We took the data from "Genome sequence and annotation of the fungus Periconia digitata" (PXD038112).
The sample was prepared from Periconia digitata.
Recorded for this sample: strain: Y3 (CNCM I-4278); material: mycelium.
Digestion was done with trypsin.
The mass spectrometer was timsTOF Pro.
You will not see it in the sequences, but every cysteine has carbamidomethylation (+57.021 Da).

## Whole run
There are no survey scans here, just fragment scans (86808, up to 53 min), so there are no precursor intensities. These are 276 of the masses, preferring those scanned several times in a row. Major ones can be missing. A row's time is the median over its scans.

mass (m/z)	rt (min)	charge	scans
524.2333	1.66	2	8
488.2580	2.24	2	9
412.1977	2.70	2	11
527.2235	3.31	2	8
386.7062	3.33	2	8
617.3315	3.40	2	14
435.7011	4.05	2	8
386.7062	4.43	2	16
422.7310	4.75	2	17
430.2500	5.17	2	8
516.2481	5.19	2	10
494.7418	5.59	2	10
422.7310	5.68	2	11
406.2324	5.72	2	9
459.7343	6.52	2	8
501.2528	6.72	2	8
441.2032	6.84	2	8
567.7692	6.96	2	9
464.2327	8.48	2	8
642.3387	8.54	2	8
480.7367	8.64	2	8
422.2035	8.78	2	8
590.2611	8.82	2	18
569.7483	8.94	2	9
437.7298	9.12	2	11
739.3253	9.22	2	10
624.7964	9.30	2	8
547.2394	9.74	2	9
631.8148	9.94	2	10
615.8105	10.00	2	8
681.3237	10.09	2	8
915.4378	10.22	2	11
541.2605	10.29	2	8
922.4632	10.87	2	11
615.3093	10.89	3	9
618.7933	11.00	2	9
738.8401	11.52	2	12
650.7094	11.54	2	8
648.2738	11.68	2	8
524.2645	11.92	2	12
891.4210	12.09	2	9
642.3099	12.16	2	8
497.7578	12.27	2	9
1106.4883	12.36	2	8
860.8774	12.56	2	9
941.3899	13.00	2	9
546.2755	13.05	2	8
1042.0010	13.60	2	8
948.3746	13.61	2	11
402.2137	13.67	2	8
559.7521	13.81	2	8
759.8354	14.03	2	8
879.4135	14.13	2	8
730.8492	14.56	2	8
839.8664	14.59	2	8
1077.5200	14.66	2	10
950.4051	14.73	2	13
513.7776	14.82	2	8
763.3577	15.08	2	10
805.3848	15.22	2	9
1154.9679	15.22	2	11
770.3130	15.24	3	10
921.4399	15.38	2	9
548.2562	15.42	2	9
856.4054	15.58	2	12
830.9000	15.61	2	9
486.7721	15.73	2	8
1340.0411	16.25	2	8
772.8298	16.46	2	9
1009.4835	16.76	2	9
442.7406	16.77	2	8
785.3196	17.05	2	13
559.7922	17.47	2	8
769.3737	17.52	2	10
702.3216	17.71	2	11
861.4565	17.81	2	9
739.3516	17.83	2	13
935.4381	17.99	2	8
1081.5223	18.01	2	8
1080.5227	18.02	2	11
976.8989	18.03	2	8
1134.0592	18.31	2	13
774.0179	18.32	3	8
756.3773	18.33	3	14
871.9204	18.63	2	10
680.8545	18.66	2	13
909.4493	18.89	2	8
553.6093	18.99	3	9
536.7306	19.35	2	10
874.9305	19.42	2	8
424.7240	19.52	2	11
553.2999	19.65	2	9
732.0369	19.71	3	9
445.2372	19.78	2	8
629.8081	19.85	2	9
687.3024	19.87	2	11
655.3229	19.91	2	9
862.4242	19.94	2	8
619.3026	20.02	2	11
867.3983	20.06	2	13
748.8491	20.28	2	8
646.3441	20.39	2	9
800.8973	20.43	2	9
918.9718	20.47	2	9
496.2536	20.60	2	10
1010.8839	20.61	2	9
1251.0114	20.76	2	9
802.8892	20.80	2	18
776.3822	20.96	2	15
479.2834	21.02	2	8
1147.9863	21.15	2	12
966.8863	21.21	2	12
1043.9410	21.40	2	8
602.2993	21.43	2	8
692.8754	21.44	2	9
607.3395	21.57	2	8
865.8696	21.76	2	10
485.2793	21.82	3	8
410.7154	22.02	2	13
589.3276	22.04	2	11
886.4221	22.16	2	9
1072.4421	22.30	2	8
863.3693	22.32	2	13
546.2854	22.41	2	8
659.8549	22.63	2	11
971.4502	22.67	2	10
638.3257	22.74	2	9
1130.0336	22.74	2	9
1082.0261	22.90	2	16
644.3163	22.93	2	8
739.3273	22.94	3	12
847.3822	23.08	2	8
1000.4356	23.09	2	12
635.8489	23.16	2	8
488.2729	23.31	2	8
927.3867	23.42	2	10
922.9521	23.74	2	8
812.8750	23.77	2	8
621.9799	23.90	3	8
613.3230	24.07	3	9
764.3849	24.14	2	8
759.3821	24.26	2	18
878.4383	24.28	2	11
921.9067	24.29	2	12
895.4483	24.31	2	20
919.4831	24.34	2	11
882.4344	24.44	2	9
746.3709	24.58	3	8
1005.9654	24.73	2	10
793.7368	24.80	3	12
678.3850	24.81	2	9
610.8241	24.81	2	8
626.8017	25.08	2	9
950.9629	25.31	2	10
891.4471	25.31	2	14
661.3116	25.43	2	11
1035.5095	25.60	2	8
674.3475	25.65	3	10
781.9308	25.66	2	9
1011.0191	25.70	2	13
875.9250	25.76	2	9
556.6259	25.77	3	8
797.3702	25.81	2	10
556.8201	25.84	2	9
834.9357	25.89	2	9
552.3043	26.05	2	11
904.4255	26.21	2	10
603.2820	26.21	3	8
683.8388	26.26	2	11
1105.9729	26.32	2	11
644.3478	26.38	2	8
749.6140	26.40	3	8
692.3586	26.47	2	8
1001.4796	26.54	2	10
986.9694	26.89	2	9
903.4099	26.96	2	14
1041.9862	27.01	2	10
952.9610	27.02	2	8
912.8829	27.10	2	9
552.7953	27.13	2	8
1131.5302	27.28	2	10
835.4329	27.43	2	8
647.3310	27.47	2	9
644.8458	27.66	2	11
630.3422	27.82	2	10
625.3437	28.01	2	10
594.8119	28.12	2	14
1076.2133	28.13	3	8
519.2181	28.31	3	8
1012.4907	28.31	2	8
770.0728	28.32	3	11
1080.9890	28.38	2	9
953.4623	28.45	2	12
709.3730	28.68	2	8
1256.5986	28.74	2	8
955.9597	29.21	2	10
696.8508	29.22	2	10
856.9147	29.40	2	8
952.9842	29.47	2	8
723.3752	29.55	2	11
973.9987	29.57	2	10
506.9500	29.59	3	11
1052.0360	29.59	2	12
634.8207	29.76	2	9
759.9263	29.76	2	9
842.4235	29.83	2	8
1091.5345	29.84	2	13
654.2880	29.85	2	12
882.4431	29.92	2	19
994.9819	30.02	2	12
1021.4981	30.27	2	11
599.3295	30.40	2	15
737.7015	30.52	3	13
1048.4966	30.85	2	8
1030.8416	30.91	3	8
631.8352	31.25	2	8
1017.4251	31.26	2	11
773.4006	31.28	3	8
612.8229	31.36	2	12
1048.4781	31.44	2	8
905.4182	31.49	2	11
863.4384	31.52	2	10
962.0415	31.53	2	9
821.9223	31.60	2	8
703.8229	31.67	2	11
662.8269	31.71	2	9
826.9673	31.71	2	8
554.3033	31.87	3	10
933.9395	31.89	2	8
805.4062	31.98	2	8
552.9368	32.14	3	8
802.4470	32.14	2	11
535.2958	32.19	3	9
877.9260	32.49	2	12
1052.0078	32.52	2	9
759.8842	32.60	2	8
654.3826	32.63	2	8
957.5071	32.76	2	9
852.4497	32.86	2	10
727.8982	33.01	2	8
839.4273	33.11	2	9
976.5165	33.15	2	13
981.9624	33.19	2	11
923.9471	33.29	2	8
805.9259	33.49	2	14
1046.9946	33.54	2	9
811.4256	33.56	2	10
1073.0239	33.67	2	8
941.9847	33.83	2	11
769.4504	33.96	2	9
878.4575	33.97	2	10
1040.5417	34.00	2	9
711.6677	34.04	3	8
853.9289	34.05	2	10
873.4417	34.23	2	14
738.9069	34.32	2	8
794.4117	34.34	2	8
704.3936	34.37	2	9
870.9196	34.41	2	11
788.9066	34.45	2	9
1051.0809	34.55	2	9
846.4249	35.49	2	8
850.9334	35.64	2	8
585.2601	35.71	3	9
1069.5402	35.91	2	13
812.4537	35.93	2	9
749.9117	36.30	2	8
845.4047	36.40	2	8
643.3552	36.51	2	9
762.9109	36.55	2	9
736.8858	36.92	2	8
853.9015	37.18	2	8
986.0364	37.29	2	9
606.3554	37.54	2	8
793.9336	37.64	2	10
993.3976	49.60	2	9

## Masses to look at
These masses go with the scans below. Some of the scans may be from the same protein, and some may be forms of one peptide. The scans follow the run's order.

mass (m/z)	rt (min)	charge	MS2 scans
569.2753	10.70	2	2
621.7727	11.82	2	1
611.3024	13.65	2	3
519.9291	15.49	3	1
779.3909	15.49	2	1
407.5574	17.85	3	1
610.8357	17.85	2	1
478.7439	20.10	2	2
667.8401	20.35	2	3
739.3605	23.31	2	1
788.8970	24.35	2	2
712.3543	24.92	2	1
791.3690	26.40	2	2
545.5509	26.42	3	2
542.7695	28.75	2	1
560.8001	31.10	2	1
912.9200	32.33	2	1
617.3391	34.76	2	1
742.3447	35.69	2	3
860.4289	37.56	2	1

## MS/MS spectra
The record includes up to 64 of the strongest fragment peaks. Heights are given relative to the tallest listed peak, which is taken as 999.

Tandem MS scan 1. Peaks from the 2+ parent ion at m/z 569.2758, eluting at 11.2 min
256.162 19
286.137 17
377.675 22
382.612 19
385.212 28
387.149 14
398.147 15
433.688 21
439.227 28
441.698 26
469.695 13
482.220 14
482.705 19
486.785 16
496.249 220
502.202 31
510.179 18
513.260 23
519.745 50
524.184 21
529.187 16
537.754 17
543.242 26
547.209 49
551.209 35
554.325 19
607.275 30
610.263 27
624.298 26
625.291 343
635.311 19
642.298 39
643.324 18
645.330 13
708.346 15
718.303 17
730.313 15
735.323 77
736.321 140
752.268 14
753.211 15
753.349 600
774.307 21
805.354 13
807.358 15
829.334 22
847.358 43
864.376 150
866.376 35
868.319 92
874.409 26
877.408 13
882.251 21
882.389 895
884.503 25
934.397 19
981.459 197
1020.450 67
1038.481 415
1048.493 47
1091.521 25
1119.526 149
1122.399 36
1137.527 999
Marked peaks:
439.227  y3 +TYR
496.249  y4 +G
625.291  y5 +E
753.349  y6 +Q
882.389  y7 +E
441.698  y7++
981.459  y8 +V
1038.481  y9 +G
519.745  y9++
256.162  b3 +VGV
385.212  b4 +E
513.260  b5 +Q
642.298  b6 +E
607.275  y5-H2O
736.321  y6-NH3
864.376  y7-H2O
624.298  b6-H2O
286.137  internal GVE
387.149  internal EQE
Putative peptide: VGVEQEGTYR (prob. 99%)

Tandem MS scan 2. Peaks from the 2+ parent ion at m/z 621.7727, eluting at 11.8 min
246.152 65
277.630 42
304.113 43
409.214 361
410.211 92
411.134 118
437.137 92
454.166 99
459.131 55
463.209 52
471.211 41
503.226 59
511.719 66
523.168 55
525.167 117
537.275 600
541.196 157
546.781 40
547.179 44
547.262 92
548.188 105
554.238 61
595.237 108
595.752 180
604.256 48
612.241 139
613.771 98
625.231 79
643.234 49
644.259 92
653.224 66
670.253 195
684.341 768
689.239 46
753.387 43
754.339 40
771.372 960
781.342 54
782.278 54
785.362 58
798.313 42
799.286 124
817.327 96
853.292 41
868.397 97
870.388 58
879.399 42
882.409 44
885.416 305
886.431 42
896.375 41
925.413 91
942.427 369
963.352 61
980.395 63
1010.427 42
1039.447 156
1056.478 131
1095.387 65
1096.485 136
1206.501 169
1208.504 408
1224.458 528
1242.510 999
Marked peaks:
246.152  y2 +AR
409.214  y3 +Y
537.275  y4 +Q
684.341  y5 +F
771.372  y6 +S
885.416  y7 +N
942.427  y8 +G
1056.478  y9 +N
754.339  y6-NH3
868.397  y7-NH3
925.413  y8-NH3
463.209  y8-NH3++
1039.447  y9-NH3
1096.485  y10-NH3
454.166  b5-H2O
541.196  b6-H2O
689.239  b7-NH3
Putative peptide: EGNGNSFQYAR (prob. 99%)

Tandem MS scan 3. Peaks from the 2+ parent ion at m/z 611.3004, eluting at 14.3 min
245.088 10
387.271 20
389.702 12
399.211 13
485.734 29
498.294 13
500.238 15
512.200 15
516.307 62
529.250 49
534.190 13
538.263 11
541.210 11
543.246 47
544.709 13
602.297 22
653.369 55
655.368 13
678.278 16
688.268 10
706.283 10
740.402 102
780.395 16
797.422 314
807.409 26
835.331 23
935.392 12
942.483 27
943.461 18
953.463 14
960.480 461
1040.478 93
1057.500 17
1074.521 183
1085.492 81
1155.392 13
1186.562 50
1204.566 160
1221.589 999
Marked peaks:
387.271  y3 +VLR
516.307  y4 +E
653.369  y5 +H
740.402  y6 +S
797.422  y7 +G
399.211  y7++
960.480  y8 +Y
1074.521  y9 +N
706.283  b6
835.331  b7 +E
498.294  y4-H2O
780.395  y7-NH3
942.483  y8-H2O
943.461  y8-NH3
1057.500  y9-NH3
529.250  y9-NH3++
245.088  b2-NH3
688.268  b6-H2O
602.297  p-H2O++
1221.589  p
Putative peptide: FNYGSHEVLR (prob. 99%)

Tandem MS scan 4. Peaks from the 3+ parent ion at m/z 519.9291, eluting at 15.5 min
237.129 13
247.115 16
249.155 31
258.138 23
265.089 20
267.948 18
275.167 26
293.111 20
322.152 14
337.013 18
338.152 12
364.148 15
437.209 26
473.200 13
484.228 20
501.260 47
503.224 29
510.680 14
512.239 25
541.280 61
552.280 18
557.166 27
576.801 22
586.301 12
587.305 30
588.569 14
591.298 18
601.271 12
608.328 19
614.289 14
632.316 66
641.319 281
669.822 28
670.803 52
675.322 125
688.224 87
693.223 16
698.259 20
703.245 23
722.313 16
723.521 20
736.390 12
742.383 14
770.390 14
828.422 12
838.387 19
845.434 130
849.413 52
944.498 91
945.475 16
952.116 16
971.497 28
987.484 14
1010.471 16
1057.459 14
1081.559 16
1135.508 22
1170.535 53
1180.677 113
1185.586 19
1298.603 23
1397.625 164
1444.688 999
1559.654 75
Marked peaks:
275.167  y2 +QK
501.260  y4 +PE
675.322  y6 +SS
845.434  y8 +GI
944.498  y9 +V
1081.559  y10 +H
541.280  y10++
576.801  y11++ +A
641.319  y12++ +E
1444.688  y13 +Y
614.289  b5
770.390  b7 +VG
258.138  y2-NH3
484.228  y4-NH3
828.422  y8-NH3
632.316  y12-H2O++
249.155  a2
742.383  a7
293.111  internal YE
364.148  internal YEA
437.209  internal EAHV
Putative peptide: IYEAHVGISSPEQK (prob. 99%)

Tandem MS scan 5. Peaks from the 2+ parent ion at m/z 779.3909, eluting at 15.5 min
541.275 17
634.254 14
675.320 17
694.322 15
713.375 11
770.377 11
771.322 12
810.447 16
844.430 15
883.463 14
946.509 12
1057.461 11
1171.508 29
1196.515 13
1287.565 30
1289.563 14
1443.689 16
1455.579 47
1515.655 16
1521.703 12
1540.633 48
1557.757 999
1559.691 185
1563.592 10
Same neutral mass as scan 4, in a different charge state and at about the same time. Recurring here: scan 4's b7, y6 and y10++.
Marked peaks:
675.320  y6
541.275  y10++
713.375  b6
770.377  b7 +G
883.463  b8 +I
Putative peptide: IYEAHVGISSPEQK (prob. 90%)

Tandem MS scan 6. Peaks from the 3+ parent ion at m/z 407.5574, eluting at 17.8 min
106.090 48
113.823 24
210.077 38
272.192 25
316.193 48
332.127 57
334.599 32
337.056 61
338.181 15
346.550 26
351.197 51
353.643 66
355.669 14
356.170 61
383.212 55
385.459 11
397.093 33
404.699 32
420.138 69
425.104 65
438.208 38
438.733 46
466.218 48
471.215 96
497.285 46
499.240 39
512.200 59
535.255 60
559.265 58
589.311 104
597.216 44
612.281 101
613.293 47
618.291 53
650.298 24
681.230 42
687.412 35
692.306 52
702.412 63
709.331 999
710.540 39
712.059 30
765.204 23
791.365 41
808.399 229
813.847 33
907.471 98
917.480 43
Marked peaks:
383.212  y3 +HAR
612.281  y5 +ND
709.331  y6 +P
808.399  y7 +V
404.699  y7++
907.471  y8 +V
692.306  y6-NH3
791.365  y7-NH3
Putative peptide: ISLVVPNDHAR (prob. 99%)

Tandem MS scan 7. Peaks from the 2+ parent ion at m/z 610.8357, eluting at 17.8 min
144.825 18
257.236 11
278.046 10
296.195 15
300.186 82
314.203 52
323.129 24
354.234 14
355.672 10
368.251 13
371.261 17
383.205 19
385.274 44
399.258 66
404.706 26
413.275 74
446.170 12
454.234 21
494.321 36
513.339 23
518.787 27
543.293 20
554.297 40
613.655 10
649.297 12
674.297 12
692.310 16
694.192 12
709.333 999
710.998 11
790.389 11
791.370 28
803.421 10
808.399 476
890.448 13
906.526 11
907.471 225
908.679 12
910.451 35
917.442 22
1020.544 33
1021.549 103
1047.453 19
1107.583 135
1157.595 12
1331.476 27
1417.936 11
Same neutral mass as scan 6, in a different charge state and at about the same time. Recurring here: scan 6's y3, y6, y7, y7++ and y8.
Marked peaks:
383.205  y3 +HAR
709.333  y6 +PND
808.399  y7 +V
404.706  y7++
907.471  y8 +V
454.234  y8++
1020.544  y9 +L
1107.583  y10 +S
554.297  y10++
314.203  b3 +ISL
413.275  b4 +V
692.310  y6-NH3
790.389  y7-H2O
791.370  y7-NH3
890.448  y8-NH3
296.195  b3-H2O
494.321  b5-H2O
399.258  internal SLVV
Putative peptide: ISLVVPNDHAR (prob. 99%)

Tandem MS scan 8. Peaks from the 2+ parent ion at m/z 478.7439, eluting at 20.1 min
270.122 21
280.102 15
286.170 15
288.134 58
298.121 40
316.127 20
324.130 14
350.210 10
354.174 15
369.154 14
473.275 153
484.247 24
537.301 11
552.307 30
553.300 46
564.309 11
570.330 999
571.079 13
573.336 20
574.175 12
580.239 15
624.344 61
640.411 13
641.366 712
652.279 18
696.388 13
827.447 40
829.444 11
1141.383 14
Marked peaks:
473.275  y4
570.330  y5 +P
641.366  y6 +A
827.447  y7 +W
316.127  b2 +EW
553.300  y5-NH3
624.344  y6-NH3
298.121  b2-H2O
369.154  b3-H2O
580.239  b5-H2O
652.279  b6-NH3
288.134  a2
354.174  internal APNA
Putative peptide: EWAPNALR (prob. 99%)

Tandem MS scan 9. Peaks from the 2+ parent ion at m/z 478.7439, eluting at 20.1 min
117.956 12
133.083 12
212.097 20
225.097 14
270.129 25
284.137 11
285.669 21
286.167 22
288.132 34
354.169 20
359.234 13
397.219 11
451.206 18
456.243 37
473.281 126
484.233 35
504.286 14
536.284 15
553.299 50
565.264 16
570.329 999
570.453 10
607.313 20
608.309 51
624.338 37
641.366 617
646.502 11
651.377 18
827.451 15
Same precursor as scan 8 and at about the same time. The peaks in common include that scan's y4, y5, y6 and y7.
Marked peaks:
359.234  y3 +ALR
473.281  y4 +N
570.329  y5 +P
285.669  y5++
641.366  y6 +A
827.451  y7 +W
456.243  y4-NH3
553.299  y5-NH3
624.338  y6-NH3
288.132  a2
Putative peptide: EWAPNALR (prob. 99%)

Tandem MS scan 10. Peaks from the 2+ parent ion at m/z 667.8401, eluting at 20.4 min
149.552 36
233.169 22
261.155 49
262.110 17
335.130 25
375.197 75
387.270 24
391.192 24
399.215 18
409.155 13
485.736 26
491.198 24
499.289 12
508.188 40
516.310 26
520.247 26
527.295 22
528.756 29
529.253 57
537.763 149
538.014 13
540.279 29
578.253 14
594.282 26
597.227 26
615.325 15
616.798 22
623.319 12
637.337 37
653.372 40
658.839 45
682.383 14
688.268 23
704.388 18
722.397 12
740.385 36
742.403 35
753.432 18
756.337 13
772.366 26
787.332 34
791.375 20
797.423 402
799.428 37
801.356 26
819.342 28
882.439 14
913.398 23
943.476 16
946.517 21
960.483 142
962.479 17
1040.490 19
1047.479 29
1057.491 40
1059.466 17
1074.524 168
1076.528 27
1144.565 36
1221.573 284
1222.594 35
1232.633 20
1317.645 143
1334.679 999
Against scan 3, this peptide measures about 113.08 Da heavier. The peaks in common include that scan's y3, y4, y5, y6, y7, y7++, y8 and y9.
Marked peaks:
387.270  y3 +VLR
516.310  y4 +E
653.372  y5 +H
740.385  y6 +S
797.423  y7 +G
399.215  y7++
960.483  y8 +Y
1074.524  y9 +N
537.763  y9++
1221.573  y10 +F
261.155  b2 +LF
375.197  b3 +N
1047.479  b9
499.289  y4-NH3
722.397  y6-H2O
943.476  y8-NH3
1057.491  y9-NH3
528.756  y9-H2O++
529.253  y9-NH3++
520.247  b4-H2O
578.253  b5-NH3
801.356  b7-H2O
233.169  a2
658.839  p-H2O++
1334.679  p
335.130  internal NYG
Putative peptide: LFNYGSHEVLR (prob. 99%)

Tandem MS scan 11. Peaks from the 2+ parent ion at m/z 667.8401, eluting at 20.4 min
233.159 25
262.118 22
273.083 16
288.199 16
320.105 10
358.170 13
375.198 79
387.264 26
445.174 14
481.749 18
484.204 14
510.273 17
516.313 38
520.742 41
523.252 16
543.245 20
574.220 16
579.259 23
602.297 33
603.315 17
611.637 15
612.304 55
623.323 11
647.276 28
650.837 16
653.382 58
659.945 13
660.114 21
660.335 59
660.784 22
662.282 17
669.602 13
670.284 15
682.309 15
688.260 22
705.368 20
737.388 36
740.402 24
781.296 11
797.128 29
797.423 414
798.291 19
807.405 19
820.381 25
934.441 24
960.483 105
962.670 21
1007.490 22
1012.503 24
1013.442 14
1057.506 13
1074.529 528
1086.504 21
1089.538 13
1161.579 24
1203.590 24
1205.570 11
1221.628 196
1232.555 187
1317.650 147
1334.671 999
The same precursor as scan 10 and at about the same time. Recurring here: that scan's b3, y3, y4, y5, y6, y7, y8 and y9.
Marked peaks:
288.199  y2 +LR
387.264  y3 +V
516.313  y4 +E
653.382  y5 +H
740.402  y6 +S
797.423  y7 +G
960.483  y8 +Y
1074.529  y9 +N
375.198  b3 +LFN
682.309  b6 +YGS
1057.506  y9-NH3
1203.590  y10-H2O
602.297  y10-H2O++
358.170  b3-NH3
233.159  a2
1334.671  p
Putative peptide: LFNYGSHEVLR (prob. 99%)

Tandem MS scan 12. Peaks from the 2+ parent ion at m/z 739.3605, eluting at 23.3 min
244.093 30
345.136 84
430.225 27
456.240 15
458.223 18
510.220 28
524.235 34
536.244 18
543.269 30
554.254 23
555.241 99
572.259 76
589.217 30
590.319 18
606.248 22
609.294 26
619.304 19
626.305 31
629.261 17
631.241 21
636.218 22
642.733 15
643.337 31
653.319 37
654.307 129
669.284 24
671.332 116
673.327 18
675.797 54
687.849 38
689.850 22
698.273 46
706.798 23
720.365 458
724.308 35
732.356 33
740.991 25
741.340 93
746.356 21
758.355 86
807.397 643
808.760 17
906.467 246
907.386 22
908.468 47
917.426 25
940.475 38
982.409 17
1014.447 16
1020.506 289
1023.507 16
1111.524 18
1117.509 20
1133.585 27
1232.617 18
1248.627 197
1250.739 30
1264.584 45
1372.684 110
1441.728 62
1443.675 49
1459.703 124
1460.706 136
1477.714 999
Marked peaks:
720.365  y6
807.397  y7 +S
906.467  y8 +V
1020.506  y9 +N
1133.585  y10 +L
1248.627  y11 +D
345.136  b3 +TQD
458.223  b4 +L
572.259  b5 +N
671.332  b6 +V
758.355  b7 +S
554.254  b5-H2O
555.241  b5-NH3
653.319  b6-H2O
654.307  b6-NH3
741.340  b7-NH3
430.225  a4
643.337  a6
1477.714  p
244.093  internal QD
Putative peptide: TQDLNVSPVYDAR (prob. 99%)

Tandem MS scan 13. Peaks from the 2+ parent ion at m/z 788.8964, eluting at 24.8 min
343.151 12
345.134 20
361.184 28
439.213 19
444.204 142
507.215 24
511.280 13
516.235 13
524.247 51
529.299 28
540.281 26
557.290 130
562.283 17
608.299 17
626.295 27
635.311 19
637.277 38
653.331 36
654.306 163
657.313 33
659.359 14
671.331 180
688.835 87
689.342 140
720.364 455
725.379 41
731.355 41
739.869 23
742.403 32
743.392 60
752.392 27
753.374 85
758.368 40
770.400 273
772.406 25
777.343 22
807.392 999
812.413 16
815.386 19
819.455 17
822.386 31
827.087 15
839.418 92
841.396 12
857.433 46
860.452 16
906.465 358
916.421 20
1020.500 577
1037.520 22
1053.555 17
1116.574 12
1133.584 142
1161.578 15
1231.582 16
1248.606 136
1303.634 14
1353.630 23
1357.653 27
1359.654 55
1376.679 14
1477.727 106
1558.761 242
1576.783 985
Compared with scan 12, this peptide measures about 99.07 Da heavier. Recurring here: that scan's y6, y7, y8, y9, y10 and y11. Shifted by that mass: that scan's b3 to 444.204 (b4 here), b4 to 557.290 (b5 here), b5 to 671.331 (b6 here), b6 to 770.400 (b7 here), b7 to 857.433 (b8 here).
Marked peaks:
361.184  y3 +DAR
524.247  y4 +Y
720.364  y6 +PV
807.392  y7 +S
906.465  y8 +V
1020.500  y9 +N
1133.584  y10 +L
1248.606  y11 +D
1376.679  y12 +Q
688.835  y12++
1477.727  y13 +T
444.204  b4
557.290  b5 +L
671.331  b6 +N
770.400  b7 +V
857.433  b8 +S
1053.555  b10 +PV
507.215  y4-NH3
1116.574  y10-NH3
1231.582  y11-NH3
1359.654  y12-NH3
653.331  b6-H2O
654.306  b6-NH3
752.392  b7-H2O
753.374  b7-NH3
839.418  b8-H2O
529.299  a5
742.403  a7
1576.783  p
689.342  y12++ isotope
Putative peptide: VTQDLNVSPVYDAR (prob. 99%)

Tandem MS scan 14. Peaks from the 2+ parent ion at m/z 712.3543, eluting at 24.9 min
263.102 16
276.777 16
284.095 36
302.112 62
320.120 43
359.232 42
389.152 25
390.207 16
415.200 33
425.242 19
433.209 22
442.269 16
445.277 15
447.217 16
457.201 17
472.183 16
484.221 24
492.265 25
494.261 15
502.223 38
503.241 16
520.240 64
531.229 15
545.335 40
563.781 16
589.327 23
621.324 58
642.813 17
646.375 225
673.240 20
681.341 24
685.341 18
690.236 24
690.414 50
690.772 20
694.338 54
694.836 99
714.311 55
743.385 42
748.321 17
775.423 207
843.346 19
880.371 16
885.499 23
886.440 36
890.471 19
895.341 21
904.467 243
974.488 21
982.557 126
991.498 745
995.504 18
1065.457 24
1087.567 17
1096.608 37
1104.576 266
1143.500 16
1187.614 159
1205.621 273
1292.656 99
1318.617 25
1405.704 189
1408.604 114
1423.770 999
Marked peaks:
359.232  y3 +IAR
545.335  y5 +SV
646.375  y6 +T
775.423  y7 +E
904.467  y8 +E
991.498  y9 +S
1104.576  y10 +L
1205.621  y11 +T
1292.656  y12 +S
320.120  b3 +MST
433.209  b4 +L
520.240  b5 +S
1065.457  b10
886.440  y8-H2O
1087.567  y10-NH3
1187.614  y11-H2O
302.112  b3-H2O
415.200  b4-H2O
502.223  b5-H2O
Putative peptide: MSTLSEETSVIAR (prob. 99%)

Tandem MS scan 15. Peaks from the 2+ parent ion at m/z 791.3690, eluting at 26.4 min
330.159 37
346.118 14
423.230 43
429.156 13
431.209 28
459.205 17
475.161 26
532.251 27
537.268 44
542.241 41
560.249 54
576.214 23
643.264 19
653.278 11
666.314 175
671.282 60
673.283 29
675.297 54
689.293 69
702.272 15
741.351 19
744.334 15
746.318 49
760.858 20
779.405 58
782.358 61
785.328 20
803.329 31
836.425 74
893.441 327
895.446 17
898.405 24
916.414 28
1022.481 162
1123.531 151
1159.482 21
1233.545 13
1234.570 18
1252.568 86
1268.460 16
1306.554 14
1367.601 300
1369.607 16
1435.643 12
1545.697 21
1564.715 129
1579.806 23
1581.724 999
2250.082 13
Marked peaks:
423.230  y3 +FTR
537.268  y4 +N
666.314  y5 +E
779.405  y6 +I
836.425  y7 +G
893.441  y8 +G
1022.481  y9 +E
1123.531  y10 +T
1252.568  y11 +E
1367.601  y12 +D
330.159  b3 +TID
459.205  b4 +E
560.249  b5 +T
689.293  b6 +E
746.318  b7 +G
803.329  b8 +G
916.414  b9 +I
1159.482  b11 +EN
1306.554  b12 +F
1234.570  y11-H2O
675.297  y12-H2O++
542.241  b5-H2O
671.282  b6-H2O
785.328  b8-H2O
898.405  b9-H2O
431.209  a4
782.358  p-H2O++
1581.724  p
475.161  internal DETE
Putative peptide: TIDETEGGIENFTR (prob. 99%)

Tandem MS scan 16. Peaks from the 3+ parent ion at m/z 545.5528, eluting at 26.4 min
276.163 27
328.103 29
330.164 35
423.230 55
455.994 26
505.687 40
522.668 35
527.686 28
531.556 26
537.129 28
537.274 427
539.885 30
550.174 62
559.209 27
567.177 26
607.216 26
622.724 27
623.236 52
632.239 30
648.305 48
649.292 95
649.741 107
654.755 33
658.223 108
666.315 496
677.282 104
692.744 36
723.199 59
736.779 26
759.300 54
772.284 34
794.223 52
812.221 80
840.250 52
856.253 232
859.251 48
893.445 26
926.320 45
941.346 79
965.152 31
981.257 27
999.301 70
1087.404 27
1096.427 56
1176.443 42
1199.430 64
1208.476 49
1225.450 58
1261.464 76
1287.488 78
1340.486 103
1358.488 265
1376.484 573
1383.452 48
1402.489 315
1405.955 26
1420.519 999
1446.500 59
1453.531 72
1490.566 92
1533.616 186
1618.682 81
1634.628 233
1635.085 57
Against scan 15, the neutral mass is about 52.91 Da heavier. Recurring here: scan 15's b3, y3, y4, y5 and y8. Shifted by that mass: that scan's b8 to 856.253, y10 to 1176.443, y12 to 1420.519.
Marked peaks:
276.163  y2 +TR
423.230  y3 +F
537.274  y4 +N
666.315  y5 +E
893.445  y8 +GGI
1176.443  y10 +TE[+52.9115]
1420.519  y12 +DE
1533.616  y13 +I
330.164  b3 +TID
856.253  b8
648.305  y5-H2O
649.292  y5-NH3
1287.488  y11-H2O
1402.489  y12-H2O
539.885  p-NH3+++
Putative peptide: TIDETEGGIENFTR + an iron(III) ion in place of three protons (+52.911 Da) (site open) (prob. 90%)

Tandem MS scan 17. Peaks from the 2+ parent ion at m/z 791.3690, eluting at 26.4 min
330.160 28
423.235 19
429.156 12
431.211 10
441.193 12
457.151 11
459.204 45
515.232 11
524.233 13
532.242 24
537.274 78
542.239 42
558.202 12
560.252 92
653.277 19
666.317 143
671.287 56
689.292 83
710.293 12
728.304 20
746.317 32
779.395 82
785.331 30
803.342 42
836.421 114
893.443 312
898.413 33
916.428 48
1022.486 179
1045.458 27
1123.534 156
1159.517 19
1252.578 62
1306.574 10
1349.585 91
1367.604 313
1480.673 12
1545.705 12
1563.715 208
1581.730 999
The same precursor as scan 15 and at about the same time. Recurring here: that scan's y5, y6, y7, y8, y9, y10, y11 and y12.
Marked peaks:
423.235  y3 +FTR
537.274  y4 +N
666.317  y5 +E
779.395  y6 +I
836.421  y7 +G
893.443  y8 +G
1022.486  y9 +E
1123.534  y10 +T
1252.578  y11 +E
1367.604  y12 +D
1480.673  y13 +I
330.160  b3 +TID
459.204  b4 +E
560.252  b5 +T
689.292  b6 +E
746.317  b7 +G
803.342  b8 +G
916.428  b9 +I
1045.458  b10 +E
1159.517  b11 +N
1306.574  b12 +F
1349.585  y12-H2O
441.193  b4-H2O
542.239  b5-H2O
671.287  b6-H2O
728.304  b7-H2O
785.331  b8-H2O
898.413  b9-H2O
431.211  a4
1581.730  p
Putative peptide: TIDETEGGIENFTR (prob. 99%)

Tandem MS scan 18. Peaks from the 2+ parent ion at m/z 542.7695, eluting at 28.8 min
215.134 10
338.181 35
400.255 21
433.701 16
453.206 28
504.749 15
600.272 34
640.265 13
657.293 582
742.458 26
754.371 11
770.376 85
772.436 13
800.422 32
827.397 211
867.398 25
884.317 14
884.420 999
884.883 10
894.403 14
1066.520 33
Marked peaks:
338.181  y2 +YR
453.206  y3 +D
600.272  y4 +F
657.293  y5 +G
770.376  y6 +I
827.397  y7 +G
884.420  y8 +G
640.265  y5-NH3
867.398  y8-NH3
Putative peptide: SLGGIGFDYR (prob. 99%)

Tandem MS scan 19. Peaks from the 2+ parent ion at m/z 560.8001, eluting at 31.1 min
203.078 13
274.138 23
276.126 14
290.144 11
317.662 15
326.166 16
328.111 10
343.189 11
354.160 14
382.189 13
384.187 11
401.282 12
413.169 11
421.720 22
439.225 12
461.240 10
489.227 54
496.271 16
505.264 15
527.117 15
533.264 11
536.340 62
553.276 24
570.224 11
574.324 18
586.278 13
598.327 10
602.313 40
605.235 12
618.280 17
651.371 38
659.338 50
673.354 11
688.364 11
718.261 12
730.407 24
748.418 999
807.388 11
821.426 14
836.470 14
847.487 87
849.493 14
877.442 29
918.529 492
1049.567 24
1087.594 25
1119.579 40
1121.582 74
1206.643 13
Marked peaks:
536.340  y4
651.371  y5 +D
748.418  y6 +P
847.487  y7 +V
918.529  y8 +A
1049.567  y9 +M
730.407  y6-H2O
505.264  internal DLYI
602.313  internal PDLYI
Putative peptide: AMAVPDLYIK (prob. 99%)

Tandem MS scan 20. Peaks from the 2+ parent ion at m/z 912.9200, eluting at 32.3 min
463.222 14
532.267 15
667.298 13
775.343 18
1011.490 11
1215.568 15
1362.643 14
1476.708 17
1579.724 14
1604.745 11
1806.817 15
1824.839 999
Marked peaks:
532.267  y5
775.343  y7 +QD
1011.490  y9 +HV
1215.568  y11 +GF
1362.643  y12 +F
1604.745  y14 +EL
463.222  b4
667.298  b6 +FG
1824.839  p
Putative peptide: GYELFGFHVQDNGDVK (prob. 90%)

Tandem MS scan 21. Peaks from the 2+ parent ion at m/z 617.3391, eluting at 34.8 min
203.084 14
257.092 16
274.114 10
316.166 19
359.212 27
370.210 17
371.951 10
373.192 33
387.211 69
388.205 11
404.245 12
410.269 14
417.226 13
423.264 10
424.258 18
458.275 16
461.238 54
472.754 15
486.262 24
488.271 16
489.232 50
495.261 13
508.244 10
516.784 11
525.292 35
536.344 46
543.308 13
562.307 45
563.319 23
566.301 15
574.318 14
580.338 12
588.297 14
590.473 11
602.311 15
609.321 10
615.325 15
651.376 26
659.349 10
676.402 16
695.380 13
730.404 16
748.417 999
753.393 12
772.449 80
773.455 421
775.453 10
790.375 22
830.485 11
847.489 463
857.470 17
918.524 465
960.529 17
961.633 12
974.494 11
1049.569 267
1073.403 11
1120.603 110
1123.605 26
Compared with scan 19, the neutral mass is about 113.08 Da heavier. Recurring here: that scan's y4, y5, y6, y7, y8 and y9.
Marked peaks:
423.264  y3 +YIK
536.344  y4 +L
651.376  y5 +D
748.417  y6 +P
847.489  y7 +V
424.258  y7++
918.524  y8 +A
1049.569  y9 +M
525.292  y9++
1120.603  y10 +A
316.166  b3 +LAM
387.211  b4 +A
974.494  b9
730.404  y6-H2O
516.784  y9-NH3++
359.212  a4
203.084  internal AM
373.192  internal AMAV
489.232  internal PDLY
Putative peptide: LAMAVPDLYIK (prob. 99%)

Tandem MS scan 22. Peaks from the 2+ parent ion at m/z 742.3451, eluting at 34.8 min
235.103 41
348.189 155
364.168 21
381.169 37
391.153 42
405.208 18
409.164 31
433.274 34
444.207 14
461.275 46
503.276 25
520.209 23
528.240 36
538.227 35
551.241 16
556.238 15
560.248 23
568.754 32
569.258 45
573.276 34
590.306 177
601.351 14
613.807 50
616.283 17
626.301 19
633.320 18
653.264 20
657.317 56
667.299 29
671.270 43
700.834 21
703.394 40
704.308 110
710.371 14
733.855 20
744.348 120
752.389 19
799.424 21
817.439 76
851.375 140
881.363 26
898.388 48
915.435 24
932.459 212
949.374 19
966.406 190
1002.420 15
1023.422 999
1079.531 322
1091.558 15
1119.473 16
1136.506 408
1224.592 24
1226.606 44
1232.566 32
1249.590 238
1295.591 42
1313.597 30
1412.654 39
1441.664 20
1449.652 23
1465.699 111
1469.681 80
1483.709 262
Marked peaks:
704.308  y5
851.375  y6 +F
966.406  y7 +D
1023.422  y8 +G
1136.506  y9 +I
568.754  y9++
1249.590  y10 +L
1412.654  y11 +Y
235.103  b2 +AY
348.189  b3 +L
461.275  b4 +I
633.320  b6 +GD
949.374  y7-NH3
1119.473  y9-NH3
560.248  y9-NH3++
1232.566  y10-NH3
569.258  y9++ isotope
Putative peptide: AYLIGDFNNWDR (prob. 99%)

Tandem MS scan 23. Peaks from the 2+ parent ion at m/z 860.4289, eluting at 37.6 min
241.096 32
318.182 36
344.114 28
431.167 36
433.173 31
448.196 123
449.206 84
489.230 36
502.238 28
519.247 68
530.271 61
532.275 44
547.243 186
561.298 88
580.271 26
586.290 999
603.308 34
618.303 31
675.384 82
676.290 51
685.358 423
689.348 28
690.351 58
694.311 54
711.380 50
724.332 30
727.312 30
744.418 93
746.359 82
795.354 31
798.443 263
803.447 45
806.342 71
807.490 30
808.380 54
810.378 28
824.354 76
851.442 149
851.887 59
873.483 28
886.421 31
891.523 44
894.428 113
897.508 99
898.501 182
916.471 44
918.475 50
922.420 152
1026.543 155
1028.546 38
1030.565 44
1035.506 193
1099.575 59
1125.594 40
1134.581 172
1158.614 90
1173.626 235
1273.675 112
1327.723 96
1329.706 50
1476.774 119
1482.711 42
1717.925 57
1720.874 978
Marked peaks:
318.182  y3 +NGK
489.230  y5 +GN
586.290  y6 +P
685.358  y7 +V
798.443  y8 +I
897.508  y9 +V
1026.543  y10 +E
1173.626  y11 +F
1329.706  y13 +GV
1476.774  y14 +F
547.243  b5
694.311  b6 +F
922.420  b8 +EV
1035.506  b9 +I
1134.581  b10 +V
806.342  b7-NH3
894.428  a8
851.442  p-H2O++
Putative peptide: NEFGVFEVIVPGNNGK (prob. 99%)

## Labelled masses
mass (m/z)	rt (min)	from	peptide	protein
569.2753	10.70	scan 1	VGVEQEGTYR	1,4-alpha-glucan-branching enzyme (A0A9W4U7Z1)
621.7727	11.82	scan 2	EGNGNSFQYAR	1,4-alpha-glucan-branching enzyme (A0A9W4U7Z1)
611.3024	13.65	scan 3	FNYGSHEVLR	1,4-alpha-glucan-branching enzyme (A0A9W4U7Z1)
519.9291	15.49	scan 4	IYEAHVGISSPEQK	1,4-alpha-glucan-branching enzyme (A0A9W4U7Z1)
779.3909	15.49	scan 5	IYEAHVGISSPEQK	1,4-alpha-glucan-branching enzyme (A0A9W4U7Z1)
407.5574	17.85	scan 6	ISLVVPNDHAR	1,4-alpha-glucan-branching enzyme (A0A9W4U7Z1)
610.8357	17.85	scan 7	ISLVVPNDHAR	1,4-alpha-glucan-branching enzyme (A0A9W4U7Z1)
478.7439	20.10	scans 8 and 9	EWAPNALR	1,4-alpha-glucan-branching enzyme (A0A9W4U7Z1)
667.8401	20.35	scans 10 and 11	LFNYGSHEVLR	1,4-alpha-glucan-branching enzyme (A0A9W4U7Z1)
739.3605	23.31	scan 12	TQDLNVSPVYDAR	1,4-alpha-glucan-branching enzyme (A0A9W4U7Z1)
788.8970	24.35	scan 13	VTQDLNVSPVYDAR	1,4-alpha-glucan-branching enzyme (A0A9W4U7Z1)
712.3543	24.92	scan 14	MSTLSEETSVIAR	1,4-alpha-glucan-branching enzyme (A0A9W4U7Z1)
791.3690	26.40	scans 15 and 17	TIDETEGGIENFTR	1,4-alpha-glucan-branching enzyme (A0A9W4U7Z1)
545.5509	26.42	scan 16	TIDETEGGIENFTR with an iron(III) ion in place of three protons (+52.911 Da); the site is not settled	1,4-alpha-glucan-branching enzyme (A0A9W4U7Z1)
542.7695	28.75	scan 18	SLGGIGFDYR	1,4-alpha-glucan-branching enzyme (A0A9W4U7Z1)
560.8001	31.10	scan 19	AMAVPDLYIK	1,4-alpha-glucan-branching enzyme (A0A9W4U7Z1)
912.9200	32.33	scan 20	GYELFGFHVQDNGDVK	1,4-alpha-glucan-branching enzyme (A0A9W4U7Z1)
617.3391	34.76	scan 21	LAMAVPDLYIK	1,4-alpha-glucan-branching enzyme (A0A9W4U7Z1)
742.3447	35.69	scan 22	AYLIGDFNNWDR	1,4-alpha-glucan-branching enzyme (A0A9W4U7Z1)
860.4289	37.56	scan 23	NEFGVFEVIVPGNNGK	1,4-alpha-glucan-branching enzyme (A0A9W4U7Z1)

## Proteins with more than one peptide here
- Scans 1, 2, 3, 4, 5, 6, 7, 8, 9, 10, 11, 12, 13, 14, 15, 16, 17, 18, 19, 20, 21, 22 and 23: 17 peptides of 1,4-alpha-glucan-branching enzyme (PDIGIT_LOCUS4141, A0A9W4U7Z1). These scans cover residues 53-82, 85-104, 112-127, 138-148, 159-172, 197-210, 324-334, 423-443, 501-513, 552-562 and 636-645 of its 724 residues.